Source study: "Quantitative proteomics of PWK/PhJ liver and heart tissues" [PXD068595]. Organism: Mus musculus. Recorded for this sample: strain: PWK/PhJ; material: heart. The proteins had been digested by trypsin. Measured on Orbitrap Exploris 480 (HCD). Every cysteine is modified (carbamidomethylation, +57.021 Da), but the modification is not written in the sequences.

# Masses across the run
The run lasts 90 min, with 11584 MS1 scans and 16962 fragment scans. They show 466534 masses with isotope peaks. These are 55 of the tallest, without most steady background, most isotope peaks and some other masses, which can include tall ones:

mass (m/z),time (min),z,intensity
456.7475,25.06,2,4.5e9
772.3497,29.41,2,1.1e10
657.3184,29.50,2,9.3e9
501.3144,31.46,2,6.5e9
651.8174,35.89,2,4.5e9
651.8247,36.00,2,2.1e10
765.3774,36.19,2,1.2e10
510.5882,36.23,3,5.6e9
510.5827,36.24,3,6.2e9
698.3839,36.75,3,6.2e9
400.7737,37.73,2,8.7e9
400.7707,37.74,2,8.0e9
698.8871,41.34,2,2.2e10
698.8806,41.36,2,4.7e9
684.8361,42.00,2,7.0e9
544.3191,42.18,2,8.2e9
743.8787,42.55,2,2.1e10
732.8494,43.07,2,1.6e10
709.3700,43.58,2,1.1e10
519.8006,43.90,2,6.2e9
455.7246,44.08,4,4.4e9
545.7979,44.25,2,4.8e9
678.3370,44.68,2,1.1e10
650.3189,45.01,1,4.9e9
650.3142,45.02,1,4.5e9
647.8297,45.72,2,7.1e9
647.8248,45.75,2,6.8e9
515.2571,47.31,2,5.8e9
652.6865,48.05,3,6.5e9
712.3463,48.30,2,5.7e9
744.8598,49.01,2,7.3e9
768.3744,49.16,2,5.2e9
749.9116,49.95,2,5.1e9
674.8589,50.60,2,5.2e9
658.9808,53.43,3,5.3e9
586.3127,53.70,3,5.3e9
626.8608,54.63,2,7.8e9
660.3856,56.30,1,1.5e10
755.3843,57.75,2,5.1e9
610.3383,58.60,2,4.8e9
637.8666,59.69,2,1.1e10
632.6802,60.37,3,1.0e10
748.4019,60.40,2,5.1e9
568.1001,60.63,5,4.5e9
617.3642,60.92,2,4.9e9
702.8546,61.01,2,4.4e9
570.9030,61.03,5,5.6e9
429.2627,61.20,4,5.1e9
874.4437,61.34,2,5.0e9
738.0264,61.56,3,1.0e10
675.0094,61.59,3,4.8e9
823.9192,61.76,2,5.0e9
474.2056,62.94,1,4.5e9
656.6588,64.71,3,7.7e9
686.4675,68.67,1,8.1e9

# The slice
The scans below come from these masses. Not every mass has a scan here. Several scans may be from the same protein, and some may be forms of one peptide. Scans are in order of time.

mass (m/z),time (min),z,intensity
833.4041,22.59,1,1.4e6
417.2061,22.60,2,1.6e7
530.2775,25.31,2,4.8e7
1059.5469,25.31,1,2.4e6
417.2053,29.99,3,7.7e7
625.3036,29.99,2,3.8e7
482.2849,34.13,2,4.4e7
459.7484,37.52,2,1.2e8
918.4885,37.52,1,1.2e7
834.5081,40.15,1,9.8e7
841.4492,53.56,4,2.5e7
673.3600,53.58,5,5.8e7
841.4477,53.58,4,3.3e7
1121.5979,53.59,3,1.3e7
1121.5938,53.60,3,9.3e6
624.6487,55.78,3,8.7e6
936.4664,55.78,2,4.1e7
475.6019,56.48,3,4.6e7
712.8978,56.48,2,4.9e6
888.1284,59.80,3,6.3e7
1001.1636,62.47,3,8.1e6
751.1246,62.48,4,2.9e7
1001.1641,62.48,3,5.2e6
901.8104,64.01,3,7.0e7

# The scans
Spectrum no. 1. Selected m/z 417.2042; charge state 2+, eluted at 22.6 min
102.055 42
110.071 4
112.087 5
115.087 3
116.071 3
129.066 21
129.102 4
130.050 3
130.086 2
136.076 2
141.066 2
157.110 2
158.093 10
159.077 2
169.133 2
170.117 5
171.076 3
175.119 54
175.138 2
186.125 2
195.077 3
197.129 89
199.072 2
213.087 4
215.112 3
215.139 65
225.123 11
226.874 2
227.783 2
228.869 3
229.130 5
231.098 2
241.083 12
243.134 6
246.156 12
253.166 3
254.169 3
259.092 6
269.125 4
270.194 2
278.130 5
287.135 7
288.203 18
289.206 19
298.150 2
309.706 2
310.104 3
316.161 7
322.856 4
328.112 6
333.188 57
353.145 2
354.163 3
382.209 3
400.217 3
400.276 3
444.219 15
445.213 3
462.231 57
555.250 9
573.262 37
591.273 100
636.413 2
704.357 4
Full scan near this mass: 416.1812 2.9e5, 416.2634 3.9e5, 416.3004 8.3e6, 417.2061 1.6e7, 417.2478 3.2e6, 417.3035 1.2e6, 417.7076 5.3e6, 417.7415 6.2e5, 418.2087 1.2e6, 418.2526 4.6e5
Proposed peptide: EIEESAR
Confidence: high
Source protein: Titin (Ttn, A2ASS6)
Ion assignments:
102.055 42 a1
110.071 4 ?
112.087 5 R-NH3 immonium
115.087 3 ?
116.071 3 ?
129.066 21 ?
129.102 4 ?
130.050 3 ?
130.086 2 ?
136.076 2 ?
141.066 2 int(SA-H2O)
157.110 2 y1-H2O
158.093 10 y1-NH3
159.077 2 int(SA)
169.133 2 ?
170.117 5 ?
171.076 3 ?
175.119 54 y1
175.138 2 ?
186.125 2 ?
195.077 3 ?
197.129 89 ?
199.072 2 ?
213.087 4 ?
215.112 3 ?
215.139 65 a2
225.123 11 b2-H2O
226.874 2 ?
227.783 2 ?
228.869 3 ?
229.130 5 y2-NH3
231.098 2 int(EE-CO)
241.083 12 int(EE-H2O)
243.134 6 b2
246.156 12 y2
253.166 3 ?
254.169 3 ?
259.092 6 int(EE)
269.125 4 ?
270.194 2 ?
278.130 5 ?
287.135 7 y5-H2O²⁺
288.203 18 ?
289.206 19 ?
298.150 2 ?
309.706 2 ?
310.104 3 ?
316.161 7 y3-NH3
322.856 4 ?
328.112 6 ?
333.188 57 y3
353.145 2 ?
354.163 3 b3-H2O
382.209 3 ?
400.217 3 ?
400.276 3 ?
444.219 15 y4-H2O
445.213 3 ?
462.231 57 y4
555.250 9 ?
573.262 37 y5-H2O
591.273 100 y5
636.413 2 ?
704.357 4 y6

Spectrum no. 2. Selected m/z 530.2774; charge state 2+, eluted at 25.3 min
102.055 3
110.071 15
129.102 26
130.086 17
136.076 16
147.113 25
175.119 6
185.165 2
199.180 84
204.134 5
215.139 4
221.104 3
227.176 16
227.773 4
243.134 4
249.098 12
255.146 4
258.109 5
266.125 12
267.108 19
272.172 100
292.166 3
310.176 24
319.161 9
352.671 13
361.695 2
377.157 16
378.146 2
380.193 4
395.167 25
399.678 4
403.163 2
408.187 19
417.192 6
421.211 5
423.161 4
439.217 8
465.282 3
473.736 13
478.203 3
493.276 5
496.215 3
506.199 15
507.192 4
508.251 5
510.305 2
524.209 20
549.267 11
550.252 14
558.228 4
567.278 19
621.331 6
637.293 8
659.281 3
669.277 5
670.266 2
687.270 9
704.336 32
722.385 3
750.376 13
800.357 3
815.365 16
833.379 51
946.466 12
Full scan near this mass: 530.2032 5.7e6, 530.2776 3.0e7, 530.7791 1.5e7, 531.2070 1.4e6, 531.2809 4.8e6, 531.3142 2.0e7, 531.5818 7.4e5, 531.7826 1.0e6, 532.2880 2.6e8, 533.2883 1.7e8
Proposed peptide: LIEHQEYK
Confidence: high
Source protein: Titin (Ttn, A2ASS6)
Ion assignments:
102.055 3 E immonium
110.071 15 H immonium
129.102 26 y1-H2O
130.086 17 y1-NH3
136.076 16 Y immonium
147.113 25 y1
175.119 6 ?
185.165 2 ?
199.180 84 a2
204.134 5 ?
215.139 4 int(IE-CO)
221.104 3 ?
227.176 16 b2
227.773 4 ?
243.134 4 int(IE)
249.098 12 int(EH-H2O)
255.146 4 ?
258.109 5 int(QE)
266.125 12 int(HQ)
267.108 19 int(EH)
272.172 100 ?
292.166 3 y2-H2O
310.176 24 y2
319.161 9 ?
352.671 13 y5²⁺
361.695 2 ?
377.157 16 int(EHQ-H2O)
378.146 2 ?
380.193 4 int(IEH)
395.167 25 int(EHQ)
399.678 4 ?
403.163 2 ?
408.187 19 y6-H2O²⁺
417.192 6 y6²⁺
421.211 5 y3-H2O
423.161 4 ?
439.217 8 y3
465.282 3 a4
473.736 13 y7²⁺
478.203 3 ?
493.276 5 b4
496.215 3 ?
506.199 15 ?
507.192 4 ?
508.251 5 int(IEHQ)
510.305 2 ?
524.209 20 int(EHQE)
549.267 11 y4-H2O
550.252 14 y4-NH3
558.228 4 int(HQEY)
567.278 19 y4
621.331 6 b5
637.293 8 ?
659.281 3 ?
669.277 5 ?
670.266 2 ?
687.270 9 ?
704.336 32 y5
722.385 3 a6
750.376 13 b6
800.357 3 ?
815.365 16 y6-H2O
833.379 51 y6
946.466 12 y7

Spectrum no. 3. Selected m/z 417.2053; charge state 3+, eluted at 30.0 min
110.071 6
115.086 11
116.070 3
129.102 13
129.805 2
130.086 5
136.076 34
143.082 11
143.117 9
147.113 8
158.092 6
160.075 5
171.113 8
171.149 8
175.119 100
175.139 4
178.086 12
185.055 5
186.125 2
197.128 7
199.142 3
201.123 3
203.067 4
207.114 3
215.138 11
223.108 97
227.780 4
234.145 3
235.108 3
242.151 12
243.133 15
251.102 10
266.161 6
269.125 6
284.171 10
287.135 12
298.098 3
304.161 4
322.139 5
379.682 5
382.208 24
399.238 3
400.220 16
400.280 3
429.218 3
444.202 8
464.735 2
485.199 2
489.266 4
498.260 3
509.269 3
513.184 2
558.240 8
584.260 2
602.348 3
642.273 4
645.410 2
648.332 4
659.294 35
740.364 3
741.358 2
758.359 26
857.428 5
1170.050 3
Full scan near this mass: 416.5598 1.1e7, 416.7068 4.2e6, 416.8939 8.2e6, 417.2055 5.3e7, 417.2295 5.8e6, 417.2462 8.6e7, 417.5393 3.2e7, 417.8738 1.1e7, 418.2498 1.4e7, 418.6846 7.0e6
Proposed peptide: SYAAVVTNCHK
Confidence: high
Source protein: Titin (Ttn, A2ASS6)
Ion assignments:
110.071 6 H immonium
115.086 11 int(AA-CO)
116.070 3 ?
129.102 13 y1-H2O
129.805 2 ?
130.086 5 y1-NH3
136.076 34 Y immonium
143.082 11 int(AA)
143.117 9 int(AV-CO)
147.113 8 y1
158.092 6 ?
160.075 5 ?
171.113 8 int(AV)
171.149 8 int(VV-CO)
175.119 100 ?
175.139 4 ?
178.086 12 ?
185.055 5 ?
186.125 2 ?
197.128 7 ?
199.142 3 int(VV)
201.123 3 int(VT)
203.067 4 ?
207.114 3 int(YA-CO)
215.138 11 ?
223.108 97 a2
227.780 4 ?
234.145 3 ?
235.108 3 int(YA)
242.151 12 int(AAV)
243.133 15 ?
251.102 10 b2
266.161 6 y2-H2O
269.125 6 ?
284.171 10 y2
287.135 12 ?
298.098 3 int(CH)
304.161 4 ?
322.139 5 b3
379.682 5 y6²⁺
382.208 24 ?
399.238 3 ?
400.220 16 ?
400.280 3 ?
429.218 3 y7²⁺
444.202 8 y3
464.735 2 y8²⁺
485.199 2 ?
489.266 4 ?
498.260 3 ?
509.269 3 ?
513.184 2 int(TNCH)
558.240 8 y4
584.260 2 ?
602.348 3 ?
642.273 4 ?
645.410 2 ?
648.332 4 ?
659.294 35 y5
740.364 3 ?
741.358 2 ?
758.359 26 y6
857.428 5 y7
1170.050 3 ?

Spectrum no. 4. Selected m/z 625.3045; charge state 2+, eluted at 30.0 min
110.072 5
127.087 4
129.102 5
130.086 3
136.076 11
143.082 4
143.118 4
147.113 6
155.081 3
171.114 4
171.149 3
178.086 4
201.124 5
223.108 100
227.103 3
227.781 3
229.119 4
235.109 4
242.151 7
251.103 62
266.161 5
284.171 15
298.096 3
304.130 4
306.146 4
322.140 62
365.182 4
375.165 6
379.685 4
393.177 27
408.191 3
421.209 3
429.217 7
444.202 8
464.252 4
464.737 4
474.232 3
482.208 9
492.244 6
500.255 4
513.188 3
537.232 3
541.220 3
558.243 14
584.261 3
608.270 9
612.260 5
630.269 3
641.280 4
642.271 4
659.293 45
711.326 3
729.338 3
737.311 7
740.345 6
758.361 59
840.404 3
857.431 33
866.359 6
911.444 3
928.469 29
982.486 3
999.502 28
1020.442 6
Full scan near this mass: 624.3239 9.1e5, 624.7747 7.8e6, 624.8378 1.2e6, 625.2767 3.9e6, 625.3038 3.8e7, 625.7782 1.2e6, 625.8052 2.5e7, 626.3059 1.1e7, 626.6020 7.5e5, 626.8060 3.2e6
Same neutral mass as scan 3, in a different charge state and at about the same time. Recurring here: scan 3's y3, y4, y5, y6, y6²⁺, y7, y7²⁺ and y8²⁺.
Proposed peptide: SYAAVVTNCHK
Confidence: high
Source protein: Titin (Ttn, A2ASS6)
Ion assignments:
110.072 5 H immonium
127.087 4 ?
129.102 5 y1-H2O
130.086 3 y1-NH3
136.076 11 Y immonium
143.082 4 int(AA)
143.118 4 int(AV-CO)
147.113 6 y1
155.081 3 ?
171.114 4 int(AV)
171.149 3 ?
178.086 4 ?
201.124 5 int(VT)
223.108 100 a2
227.103 3 ?
227.781 3 ?
229.119 4 ?
235.109 4 int(YA)
242.151 7 int(AAV)
251.103 62 b2
266.161 5 y2-H2O
284.171 15 y2
298.096 3 int(CH)
304.130 4 b3-H2O
306.146 4 int(YAA)
322.140 62 b3
365.182 4 a4
375.165 6 b4-H2O
379.685 4 y6²⁺
393.177 27 b4
408.191 3 ?
421.209 3 ?
429.217 7 y7²⁺
444.202 8 y3
464.252 4 a5
464.737 4 y8²⁺
474.232 3 b5-H2O
482.208 9 ?
492.244 6 b5
500.255 4 y9²⁺
513.188 3 int(TNCH)
537.232 3 ?
541.220 3 y4-NH3
558.243 14 y4
584.261 3 ?
608.270 9 ?
612.260 5 ?
630.269 3 ?
641.280 4 y5-H2O
642.271 4 y5-NH3
659.293 45 y5
711.326 3 ?
729.338 3 ?
737.311 7 ?
740.345 6 y6-H2O
758.361 59 y6
840.404 3 y7-NH3
857.431 33 y7
866.359 6 ?
911.444 3 y8-NH3
928.469 29 y8
982.486 3 ?
999.502 28 y9
1020.442 6 ?

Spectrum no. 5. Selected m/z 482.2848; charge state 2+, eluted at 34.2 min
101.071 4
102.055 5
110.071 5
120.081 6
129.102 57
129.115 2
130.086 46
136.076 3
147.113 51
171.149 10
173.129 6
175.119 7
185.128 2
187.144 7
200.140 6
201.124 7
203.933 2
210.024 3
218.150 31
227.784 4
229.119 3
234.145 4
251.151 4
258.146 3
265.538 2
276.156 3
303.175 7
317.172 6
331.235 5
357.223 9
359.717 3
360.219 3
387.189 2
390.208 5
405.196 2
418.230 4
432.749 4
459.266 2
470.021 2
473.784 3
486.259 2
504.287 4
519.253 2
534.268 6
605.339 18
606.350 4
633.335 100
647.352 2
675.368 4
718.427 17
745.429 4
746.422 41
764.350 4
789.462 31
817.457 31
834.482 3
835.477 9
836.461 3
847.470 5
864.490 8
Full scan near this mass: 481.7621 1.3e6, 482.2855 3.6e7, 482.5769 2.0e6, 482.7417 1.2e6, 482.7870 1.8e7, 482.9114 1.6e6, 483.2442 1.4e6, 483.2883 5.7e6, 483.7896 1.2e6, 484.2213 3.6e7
Proposed peptide: VTRFEIAK
Confidence: high
Source protein: Titin (Ttn, A2ASS6)
Ion assignments:
101.071 4 ?
102.055 5 E immonium
110.071 5 ?
120.081 6 F immonium
129.102 57 y1-H2O
129.115 2 R immonium
130.086 46 y1-NH3
136.076 3 ?
147.113 51 y1
171.149 10 ?
173.129 6 a2
175.119 7 ?
185.128 2 int(IA)
187.144 7 ?
200.140 6 y2-H2O
201.124 7 b2
203.933 2 ?
210.024 3 ?
218.150 31 y2
227.784 4 ?
229.119 3 ?
234.145 4 ?
251.151 4 ?
258.146 3 ?
265.538 2 ?
276.156 3 ?
303.175 7 ?
317.172 6 b5²⁺
331.235 5 y3
357.223 9 b3
359.717 3 ?
360.219 3 ?
387.189 2 ?
390.208 5 ?
405.196 2 ?
418.230 4 ?
432.749 4 y7²⁺
459.266 2 ?
470.021 2 ?
473.784 3 ?
486.259 2 ?
504.287 4 b4
519.253 2 ?
534.268 6 int(TRFE)
605.339 18 a5
606.350 4 ?
633.335 100 b5
647.352 2 ?
675.368 4 ?
718.427 17 a6
745.429 4 y6-H2O
746.422 41 b6
764.350 4 ?
789.462 31 a7
817.457 31 b7
834.482 3 ?
835.477 9 ?
836.461 3 ?
847.470 5 y7-NH3
864.490 8 y7

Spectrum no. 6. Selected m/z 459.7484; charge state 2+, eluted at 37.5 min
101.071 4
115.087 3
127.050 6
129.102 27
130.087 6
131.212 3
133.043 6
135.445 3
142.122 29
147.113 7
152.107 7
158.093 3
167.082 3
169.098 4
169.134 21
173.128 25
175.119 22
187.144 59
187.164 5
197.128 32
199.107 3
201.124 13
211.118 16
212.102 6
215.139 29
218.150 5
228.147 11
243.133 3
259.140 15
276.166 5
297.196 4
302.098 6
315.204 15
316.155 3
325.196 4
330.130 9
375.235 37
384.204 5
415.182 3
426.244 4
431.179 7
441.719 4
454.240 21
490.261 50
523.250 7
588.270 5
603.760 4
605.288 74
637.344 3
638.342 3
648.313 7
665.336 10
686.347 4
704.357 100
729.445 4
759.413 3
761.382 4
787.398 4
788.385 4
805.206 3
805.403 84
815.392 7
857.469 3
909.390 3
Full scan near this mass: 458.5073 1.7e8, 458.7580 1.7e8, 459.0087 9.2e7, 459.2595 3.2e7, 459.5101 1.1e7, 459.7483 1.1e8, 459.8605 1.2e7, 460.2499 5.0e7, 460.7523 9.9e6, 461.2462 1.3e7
Proposed peptide: ITVDDVTR
Confidence: high
Source protein: Titin (Ttn, A2ASS6)
Ion assignments:
101.071 4 ?
115.087 3 ?
127.050 6 ?
129.102 27 ?
130.087 6 ?
131.212 3 ?
133.043 6 ?
135.445 3 ?
142.122 29 ?
147.113 7 ?
152.107 7 ?
158.093 3 y1-NH3
167.082 3 ?
169.098 4 ?
169.134 21 ?
173.128 25 int(TV-CO)
175.119 22 y1
187.144 59 a2
187.164 5 ?
197.128 32 b2-H2O
199.107 3 ?
201.124 13 int(TV)
211.118 16 ?
212.102 6 ?
215.139 29 b2
218.150 5 ?
228.147 11 ?
243.133 3 ?
259.140 15 y2-NH3
276.166 5 y2
297.196 4 ?
302.098 6 ?
315.204 15 ?
316.155 3 ?
325.196 4 ?
330.130 9 int(VDD)
375.235 37 y3
384.204 5 ?
415.182 3 ?
426.244 4 ?
431.179 7 int(TVDD)
441.719 4 ?
454.240 21 ?
490.261 50 y4
523.250 7 ?
588.270 5 ?
603.760 4 ?
605.288 74 y5
637.344 3 ?
638.342 3 ?
648.313 7 ?
665.336 10 ?
686.347 4 y6-H2O
704.357 100 y6
729.445 4 ?
759.413 3 ?
761.382 4 ?
787.398 4 y7-H2O
788.385 4 y7-NH3
805.206 3 ?
805.403 84 y7
815.392 7 ?
857.469 3 ?
909.390 3 ?
Apparently also in the isolation window: ARPEPNPVIEGDLKPAK, 4+, precursor 458.51. Ions: y1 = 147.113 | y2 = 218.150 | b2 = 228.147 | y3 = 315.204 | b3 = 325.196 | b4 = 454.240 | b6 = 665.336 | y8 = 857.469

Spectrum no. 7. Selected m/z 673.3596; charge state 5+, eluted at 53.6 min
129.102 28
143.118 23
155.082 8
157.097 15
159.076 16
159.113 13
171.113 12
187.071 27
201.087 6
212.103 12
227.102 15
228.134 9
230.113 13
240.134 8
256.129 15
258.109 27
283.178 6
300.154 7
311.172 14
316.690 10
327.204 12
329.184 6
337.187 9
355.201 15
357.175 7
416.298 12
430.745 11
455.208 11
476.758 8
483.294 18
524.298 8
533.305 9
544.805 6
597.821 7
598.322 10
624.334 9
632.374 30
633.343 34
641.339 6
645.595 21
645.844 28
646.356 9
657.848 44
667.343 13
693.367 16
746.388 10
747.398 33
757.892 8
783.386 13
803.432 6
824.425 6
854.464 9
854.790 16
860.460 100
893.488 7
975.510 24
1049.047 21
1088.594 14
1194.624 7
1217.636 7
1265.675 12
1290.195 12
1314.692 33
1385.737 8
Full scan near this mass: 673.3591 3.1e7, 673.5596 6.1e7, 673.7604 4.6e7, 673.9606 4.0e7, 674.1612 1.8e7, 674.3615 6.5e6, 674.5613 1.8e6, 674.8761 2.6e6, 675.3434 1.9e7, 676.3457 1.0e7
Proposed peptide: VGLGEAASVPGTVKPEDKLEAPELDLDSELRK
Confidence: high
Source protein: Titin (Ttn, A2ASS6)
Ion assignments:
129.102 28 a2
143.118 23 int(GL-CO)
155.082 8 int(PG)
157.097 15 b2
159.076 16 int(AS)
159.113 13 ?
171.113 12 int(GL)
187.071 27 int(GE)
201.087 6 int(EA)
212.103 12 int(AAS-H2O)
227.102 15 int(PE)
228.134 9 int(GLG)
230.113 13 int(AAS)
240.134 8 ?
256.129 15 int(PGT)
258.109 27 int(GEA)
283.178 6 ?
300.154 7 int(LGE)
311.172 14 ?
316.690 10 y5²⁺
327.204 12 b4
329.184 6 int(AASV)
337.187 9 int(KPE-H2O)
355.201 15 int(KPE)
357.175 7 int(GLGE)
416.298 12 y3
430.745 11 y7²⁺
455.208 11 ?
476.758 8 ?
483.294 18 int(PGTVK)
524.298 8 ?
533.305 9 ?
544.805 6 y9²⁺
597.821 7 ?
598.322 10 b7
624.334 9 y16³⁺
632.374 30 y5
633.343 34 ?
641.339 6 ?
645.595 21 ?
645.844 28 ?
646.356 9 ?
657.848 44 y11²⁺
667.343 13 y17³⁺
693.367 16 y12²⁺
746.388 10 ?
747.398 33 y6
757.892 8 y13²⁺
783.386 13 ?
803.432 6 ?
824.425 6 ?
854.464 9 ?
854.790 16 ?
860.460 100 y23³⁺
893.488 7 y24³⁺
975.510 24 y8
1049.047 21 y18²⁺
1088.594 14 y9
1194.624 7 b24²⁺
1217.636 7 y10
1265.675 12 ?
1290.195 12 y23²⁺
1314.692 33 y11
1385.737 8 y12

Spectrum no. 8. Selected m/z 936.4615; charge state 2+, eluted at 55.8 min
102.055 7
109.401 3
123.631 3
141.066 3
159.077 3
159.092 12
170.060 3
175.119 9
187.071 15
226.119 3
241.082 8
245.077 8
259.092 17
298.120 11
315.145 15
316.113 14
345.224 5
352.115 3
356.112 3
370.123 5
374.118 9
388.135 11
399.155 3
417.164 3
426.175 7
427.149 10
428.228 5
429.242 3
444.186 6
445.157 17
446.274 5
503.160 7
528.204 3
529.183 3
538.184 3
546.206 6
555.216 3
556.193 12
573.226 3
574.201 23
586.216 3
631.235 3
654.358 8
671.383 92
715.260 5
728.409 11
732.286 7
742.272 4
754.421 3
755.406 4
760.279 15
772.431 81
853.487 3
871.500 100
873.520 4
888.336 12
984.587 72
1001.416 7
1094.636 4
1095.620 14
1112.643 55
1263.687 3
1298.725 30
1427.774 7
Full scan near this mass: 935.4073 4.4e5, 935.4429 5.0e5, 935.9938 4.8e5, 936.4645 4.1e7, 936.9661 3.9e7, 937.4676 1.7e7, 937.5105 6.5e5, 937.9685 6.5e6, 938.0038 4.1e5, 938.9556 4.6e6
Proposed peptide: ADEEEWQIVTPQTGLR
Confidence: high
Source protein: Titin (Ttn, A2ASS6)
Ion assignments:
102.055 7 E immonium
109.401 3 ?
123.631 3 ?
141.066 3 ?
159.077 3 a2
159.092 12 W immonium
170.060 3 ?
175.119 9 y1
187.071 15 b2
226.119 3 int(PQ)
241.082 8 int(EE-H2O)
245.077 8 int(DE)
259.092 17 int(EE)
298.120 11 ?
315.145 15 int(WQ)
316.113 14 b3
345.224 5 y3
352.115 3 ?
356.112 3 int(DEE-H2O)
370.123 5 int(EEE-H2O)
374.118 9 int(DEE)
388.135 11 int(EEE)
399.155 3 ?
417.164 3 a4
426.175 7 int(EWQ-H2O)
427.149 10 b4-H2O
428.228 5 int(WQI)
429.242 3 y4-NH3
444.186 6 int(EWQ)
445.157 17 b4
446.274 5 y4
503.160 7 int(DEEE)
528.204 3 ?
529.183 3 ?
538.184 3 ?
546.206 6 a5
555.216 3 ?
556.193 12 b5-H2O
573.226 3 ?
574.201 23 b5
586.216 3 ?
631.235 3 ?
654.358 8 y6-NH3
671.383 92 y6
715.260 5 ?
728.409 11 ?
732.286 7 a6
742.272 4 b6-H2O
754.421 3 y7-H2O
755.406 4 y7-NH3
760.279 15 b6
772.431 81 y7
853.487 3 y8-H2O
871.500 100 y8
873.520 4 ?
888.336 12 b7
984.587 72 y9
1001.416 7 b8
1094.636 4 y10-H2O
1095.620 14 y10-NH3
1112.643 55 y10
1263.687 3 ?
1298.725 30 y11
1427.774 7 y12

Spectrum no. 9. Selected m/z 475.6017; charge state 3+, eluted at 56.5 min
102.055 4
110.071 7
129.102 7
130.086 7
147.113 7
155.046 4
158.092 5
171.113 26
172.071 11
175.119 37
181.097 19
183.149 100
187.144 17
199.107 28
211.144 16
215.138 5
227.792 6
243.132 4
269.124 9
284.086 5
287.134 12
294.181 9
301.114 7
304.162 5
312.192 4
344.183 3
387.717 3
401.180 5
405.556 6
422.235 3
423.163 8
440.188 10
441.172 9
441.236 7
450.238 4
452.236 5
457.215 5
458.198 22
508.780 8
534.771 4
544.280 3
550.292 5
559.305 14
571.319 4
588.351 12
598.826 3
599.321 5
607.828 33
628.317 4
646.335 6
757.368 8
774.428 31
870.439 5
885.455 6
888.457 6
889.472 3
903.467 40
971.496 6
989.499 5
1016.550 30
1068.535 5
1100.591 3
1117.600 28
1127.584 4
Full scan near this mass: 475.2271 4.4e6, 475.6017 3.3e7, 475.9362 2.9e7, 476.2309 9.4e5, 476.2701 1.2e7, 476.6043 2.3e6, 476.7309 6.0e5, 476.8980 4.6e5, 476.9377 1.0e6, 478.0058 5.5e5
Proposed peptide: PLPTIEWLRGDK
Confidence: high
Source protein: Titin (Ttn, A2ASS6)
Ion assignments:
102.055 4 E immonium
110.071 7 ?
129.102 7 y1-H2O
130.086 7 y1-NH3
147.113 7 y1
155.046 4 ?
158.092 5 ?
171.113 26 int(PT-CO)
172.071 11 ?
175.119 37 ?
181.097 19 int(PT-H2O)
183.149 100 a2
187.144 17 int(TI-CO)
199.107 28 int(PT)
211.144 16 b2
215.138 5 int(TI)
227.792 6 ?
243.132 4 int(IE)
269.124 9 ?
284.086 5 ?
287.134 12 ?
294.181 9 int(LPT-H2O)
301.114 7 ?
304.162 5 ?
312.192 4 int(LPT)
344.183 3 int(TIE)
387.717 3 y6²⁺
401.180 5 ?
405.556 6 y10³⁺
422.235 3 ?
423.163 8 ?
440.188 10 ?
441.172 9 ?
441.236 7 int(PTIE)
450.238 4 ?
452.236 5 y7²⁺
457.215 5 ?
458.198 22 ?
508.780 8 y8²⁺
534.771 4 ?
544.280 3 ?
550.292 5 y9-H2O²⁺
559.305 14 y9²⁺
571.319 4 y5-NH3
588.351 12 y5
598.826 3 y10-H2O²⁺
599.321 5 y10-NH3²⁺
607.828 33 y10²⁺
628.317 4 ?
646.335 6 ?
757.368 8 ?
774.428 31 y6
870.439 5 ?
885.455 6 y7-H2O
888.457 6 ?
889.472 3 ?
903.467 40 y7
971.496 6 ?
989.499 5 ?
1016.550 30 y8
1068.535 5 ?
1100.591 3 ?
1117.600 28 y9
1127.584 4 ?

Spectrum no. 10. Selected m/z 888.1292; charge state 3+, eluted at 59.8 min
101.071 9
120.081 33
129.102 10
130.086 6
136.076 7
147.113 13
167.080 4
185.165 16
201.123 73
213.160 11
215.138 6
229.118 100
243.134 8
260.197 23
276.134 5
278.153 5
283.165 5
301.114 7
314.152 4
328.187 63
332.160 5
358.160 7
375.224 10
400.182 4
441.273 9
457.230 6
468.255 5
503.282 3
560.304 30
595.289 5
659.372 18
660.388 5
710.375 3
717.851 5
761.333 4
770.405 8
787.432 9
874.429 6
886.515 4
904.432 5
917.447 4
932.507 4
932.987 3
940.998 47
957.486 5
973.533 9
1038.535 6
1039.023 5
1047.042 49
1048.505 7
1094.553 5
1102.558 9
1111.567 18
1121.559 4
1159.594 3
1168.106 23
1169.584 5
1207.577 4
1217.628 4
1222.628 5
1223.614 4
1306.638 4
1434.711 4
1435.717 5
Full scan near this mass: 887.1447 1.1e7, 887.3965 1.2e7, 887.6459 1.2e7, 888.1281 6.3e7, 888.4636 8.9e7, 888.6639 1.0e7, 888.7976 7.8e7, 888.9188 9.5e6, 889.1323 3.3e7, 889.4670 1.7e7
Proposed peptide: DLVIEPDVRPAFSSYSVQVGQDLK
Confidence: high
Source protein: Titin (Ttn, A2ASS6)
Ion assignments:
101.071 9 Q immonium
120.081 33 F immonium
129.102 10 y1-H2O
130.086 6 y1-NH3
136.076 7 Y immonium
147.113 13 y1
167.080 4 ?
185.165 16 int(LV-CO)
201.123 73 a2
213.160 11 int(LV)
215.138 6 int(IE-CO)
229.118 100 b2
243.134 8 int(IE)
260.197 23 y2
276.134 5 ?
278.153 5 ?
283.165 5 ?
301.114 7 int(GQD)
314.152 4 ?
328.187 63 b3
332.160 5 ?
358.160 7 ?
375.224 10 y3
400.182 4 int(VGQD)
441.273 9 b4
457.230 6 ?
468.255 5 int(PDVR)
503.282 3 y4
560.304 30 y5
595.289 5 ?
659.372 18 y6
660.388 5 ?
710.375 3 ?
717.851 5 ?
761.333 4 ?
770.405 8 y7-NH3
787.432 9 y7
874.429 6 ?
886.515 4 ?
904.432 5 ?
917.447 4 ?
932.507 4 ?
932.987 3 ?
940.998 47 y17²⁺
957.486 5 ?
973.533 9 y9
1038.535 6 ?
1039.023 5 ?
1047.042 49 y19²⁺
1048.505 7 ?
1094.553 5 ?
1102.558 9 y20-H2O²⁺
1111.567 18 y20²⁺
1121.559 4 ?
1159.594 3 y21-NH3²⁺
1168.106 23 y21²⁺
1169.584 5 ?
1207.577 4 ?
1217.628 4 y22²⁺
1222.628 5 ?
1223.614 4 ?
1306.638 4 ?
1434.711 4 ?
1435.717 5 ?

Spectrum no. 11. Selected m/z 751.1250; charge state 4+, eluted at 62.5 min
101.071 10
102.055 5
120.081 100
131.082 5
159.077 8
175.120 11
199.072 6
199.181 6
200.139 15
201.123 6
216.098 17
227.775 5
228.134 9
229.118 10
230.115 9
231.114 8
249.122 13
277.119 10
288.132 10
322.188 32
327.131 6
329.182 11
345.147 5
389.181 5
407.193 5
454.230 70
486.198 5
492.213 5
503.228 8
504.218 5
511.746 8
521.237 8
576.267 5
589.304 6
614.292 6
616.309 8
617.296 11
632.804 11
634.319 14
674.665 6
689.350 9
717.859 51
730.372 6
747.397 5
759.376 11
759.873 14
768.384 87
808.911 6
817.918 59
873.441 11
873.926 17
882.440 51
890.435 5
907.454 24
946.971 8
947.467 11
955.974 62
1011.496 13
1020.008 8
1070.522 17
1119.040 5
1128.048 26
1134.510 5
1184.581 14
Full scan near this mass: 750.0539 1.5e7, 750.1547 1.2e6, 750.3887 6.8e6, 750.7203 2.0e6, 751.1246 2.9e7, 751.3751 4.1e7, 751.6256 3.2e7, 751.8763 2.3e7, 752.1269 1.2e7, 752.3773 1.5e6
Proposed peptide: ASFTNIIDTQFEVTGLLEDHRYEFR
Confidence: high
Source protein: Titin (Ttn, A2ASS6)
Ion assignments:
101.071 10 Q immonium
102.055 5 E immonium
120.081 100 F immonium
131.082 5 a2
159.077 8 b2
175.120 11 y1
199.072 6 ?
199.181 6 ?
200.139 15 int(NI-CO)
201.123 6 int(VT)
216.098 17 int(TN)
227.775 5 ?
228.134 9 int(NI)
229.118 10 int(ID)
230.115 9 int(TQ)
231.114 8 int(FT-H2O)
249.122 13 int(FT)
277.119 10 int(FE)
288.132 10 b3-H2O
322.188 32 y2
327.131 6 ?
329.182 11 int(TNI)
345.147 5 ?
389.181 5 b4-H2O
407.193 5 b4
454.230 70 y6²⁺
486.198 5 ?
492.213 5 ?
503.228 8 b5-H2O
504.218 5 ?
511.746 8 y7²⁺
521.237 8 b5
576.267 5 y8²⁺
589.304 6 ?
614.292 6 y4
616.309 8 b6-H2O
617.296 11 b6-NH3
632.804 11 y9²⁺
634.319 14 b6
674.665 6 ?
689.350 9 y10²⁺
717.859 51 y11²⁺
730.372 6 b7-NH3
747.397 5 b7
759.376 11 y12-H2O²⁺
759.873 14 y12-NH3²⁺
768.384 87 y12²⁺
808.911 6 y13-H2O²⁺
817.918 59 y13²⁺
873.441 11 y14-H2O²⁺
873.926 17 y14-NH3²⁺
882.440 51 y14²⁺
890.435 5 y6-NH3
907.454 24 y6
946.971 8 y15-H2O²⁺
947.467 11 y15-NH3²⁺
955.974 62 y15²⁺
1011.496 13 y16-NH3²⁺
1020.008 8 y16²⁺
1070.522 17 y17²⁺
1119.040 5 y18-H2O²⁺
1128.048 26 y18²⁺
1134.510 5 y8-NH3
1184.581 14 y19²⁺

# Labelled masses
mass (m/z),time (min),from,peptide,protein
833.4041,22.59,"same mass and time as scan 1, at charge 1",EIEESAR,Ttn
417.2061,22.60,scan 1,EIEESAR,Ttn
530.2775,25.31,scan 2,LIEHQEYK,Ttn
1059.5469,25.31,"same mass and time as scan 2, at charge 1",LIEHQEYK,Ttn
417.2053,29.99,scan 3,SYAAVVTNCHK,Ttn
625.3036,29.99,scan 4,SYAAVVTNCHK,Ttn
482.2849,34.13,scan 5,VTRFEIAK,Ttn
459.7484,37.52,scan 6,ITVDDVTR,Ttn
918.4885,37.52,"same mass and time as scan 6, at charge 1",ITVDDVTR,Ttn
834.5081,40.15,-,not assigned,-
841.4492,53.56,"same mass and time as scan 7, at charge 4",VGLGEAASVPGTVKPEDKLEAPELDLDSELRK,Ttn
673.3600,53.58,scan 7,VGLGEAASVPGTVKPEDKLEAPELDLDSELRK,Ttn
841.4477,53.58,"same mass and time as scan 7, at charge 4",VGLGEAASVPGTVKPEDKLEAPELDLDSELRK,Ttn
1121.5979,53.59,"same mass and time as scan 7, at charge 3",VGLGEAASVPGTVKPEDKLEAPELDLDSELRK,Ttn
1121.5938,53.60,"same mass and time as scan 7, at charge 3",VGLGEAASVPGTVKPEDKLEAPELDLDSELRK,Ttn
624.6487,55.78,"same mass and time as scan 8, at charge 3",ADEEEWQIVTPQTGLR,Ttn
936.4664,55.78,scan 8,ADEEEWQIVTPQTGLR,Ttn
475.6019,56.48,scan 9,PLPTIEWLRGDK,Ttn
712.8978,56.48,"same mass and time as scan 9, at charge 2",PLPTIEWLRGDK,Ttn
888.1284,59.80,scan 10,DLVIEPDVRPAFSSYSVQVGQDLK,Ttn
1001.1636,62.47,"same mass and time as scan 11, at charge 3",ASFTNIIDTQFEVTGLLEDHRYEFR,Ttn
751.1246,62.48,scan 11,ASFTNIIDTQFEVTGLLEDHRYEFR,Ttn
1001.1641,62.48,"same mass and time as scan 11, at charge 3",ASFTNIIDTQFEVTGLLEDHRYEFR,Ttn
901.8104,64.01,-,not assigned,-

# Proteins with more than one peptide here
- Scans 1, 2, 3, 4, 5, 6, 7, 8, 9, 10 and 11: 10 peptides of Titin (Ttn, A2ASS6). These scans cover residues 24277-24301, 24868-24878, 24926-24933, 25014-25037, 25442-25460, 25750-25781 and 25790-25821 of its 35213 residues.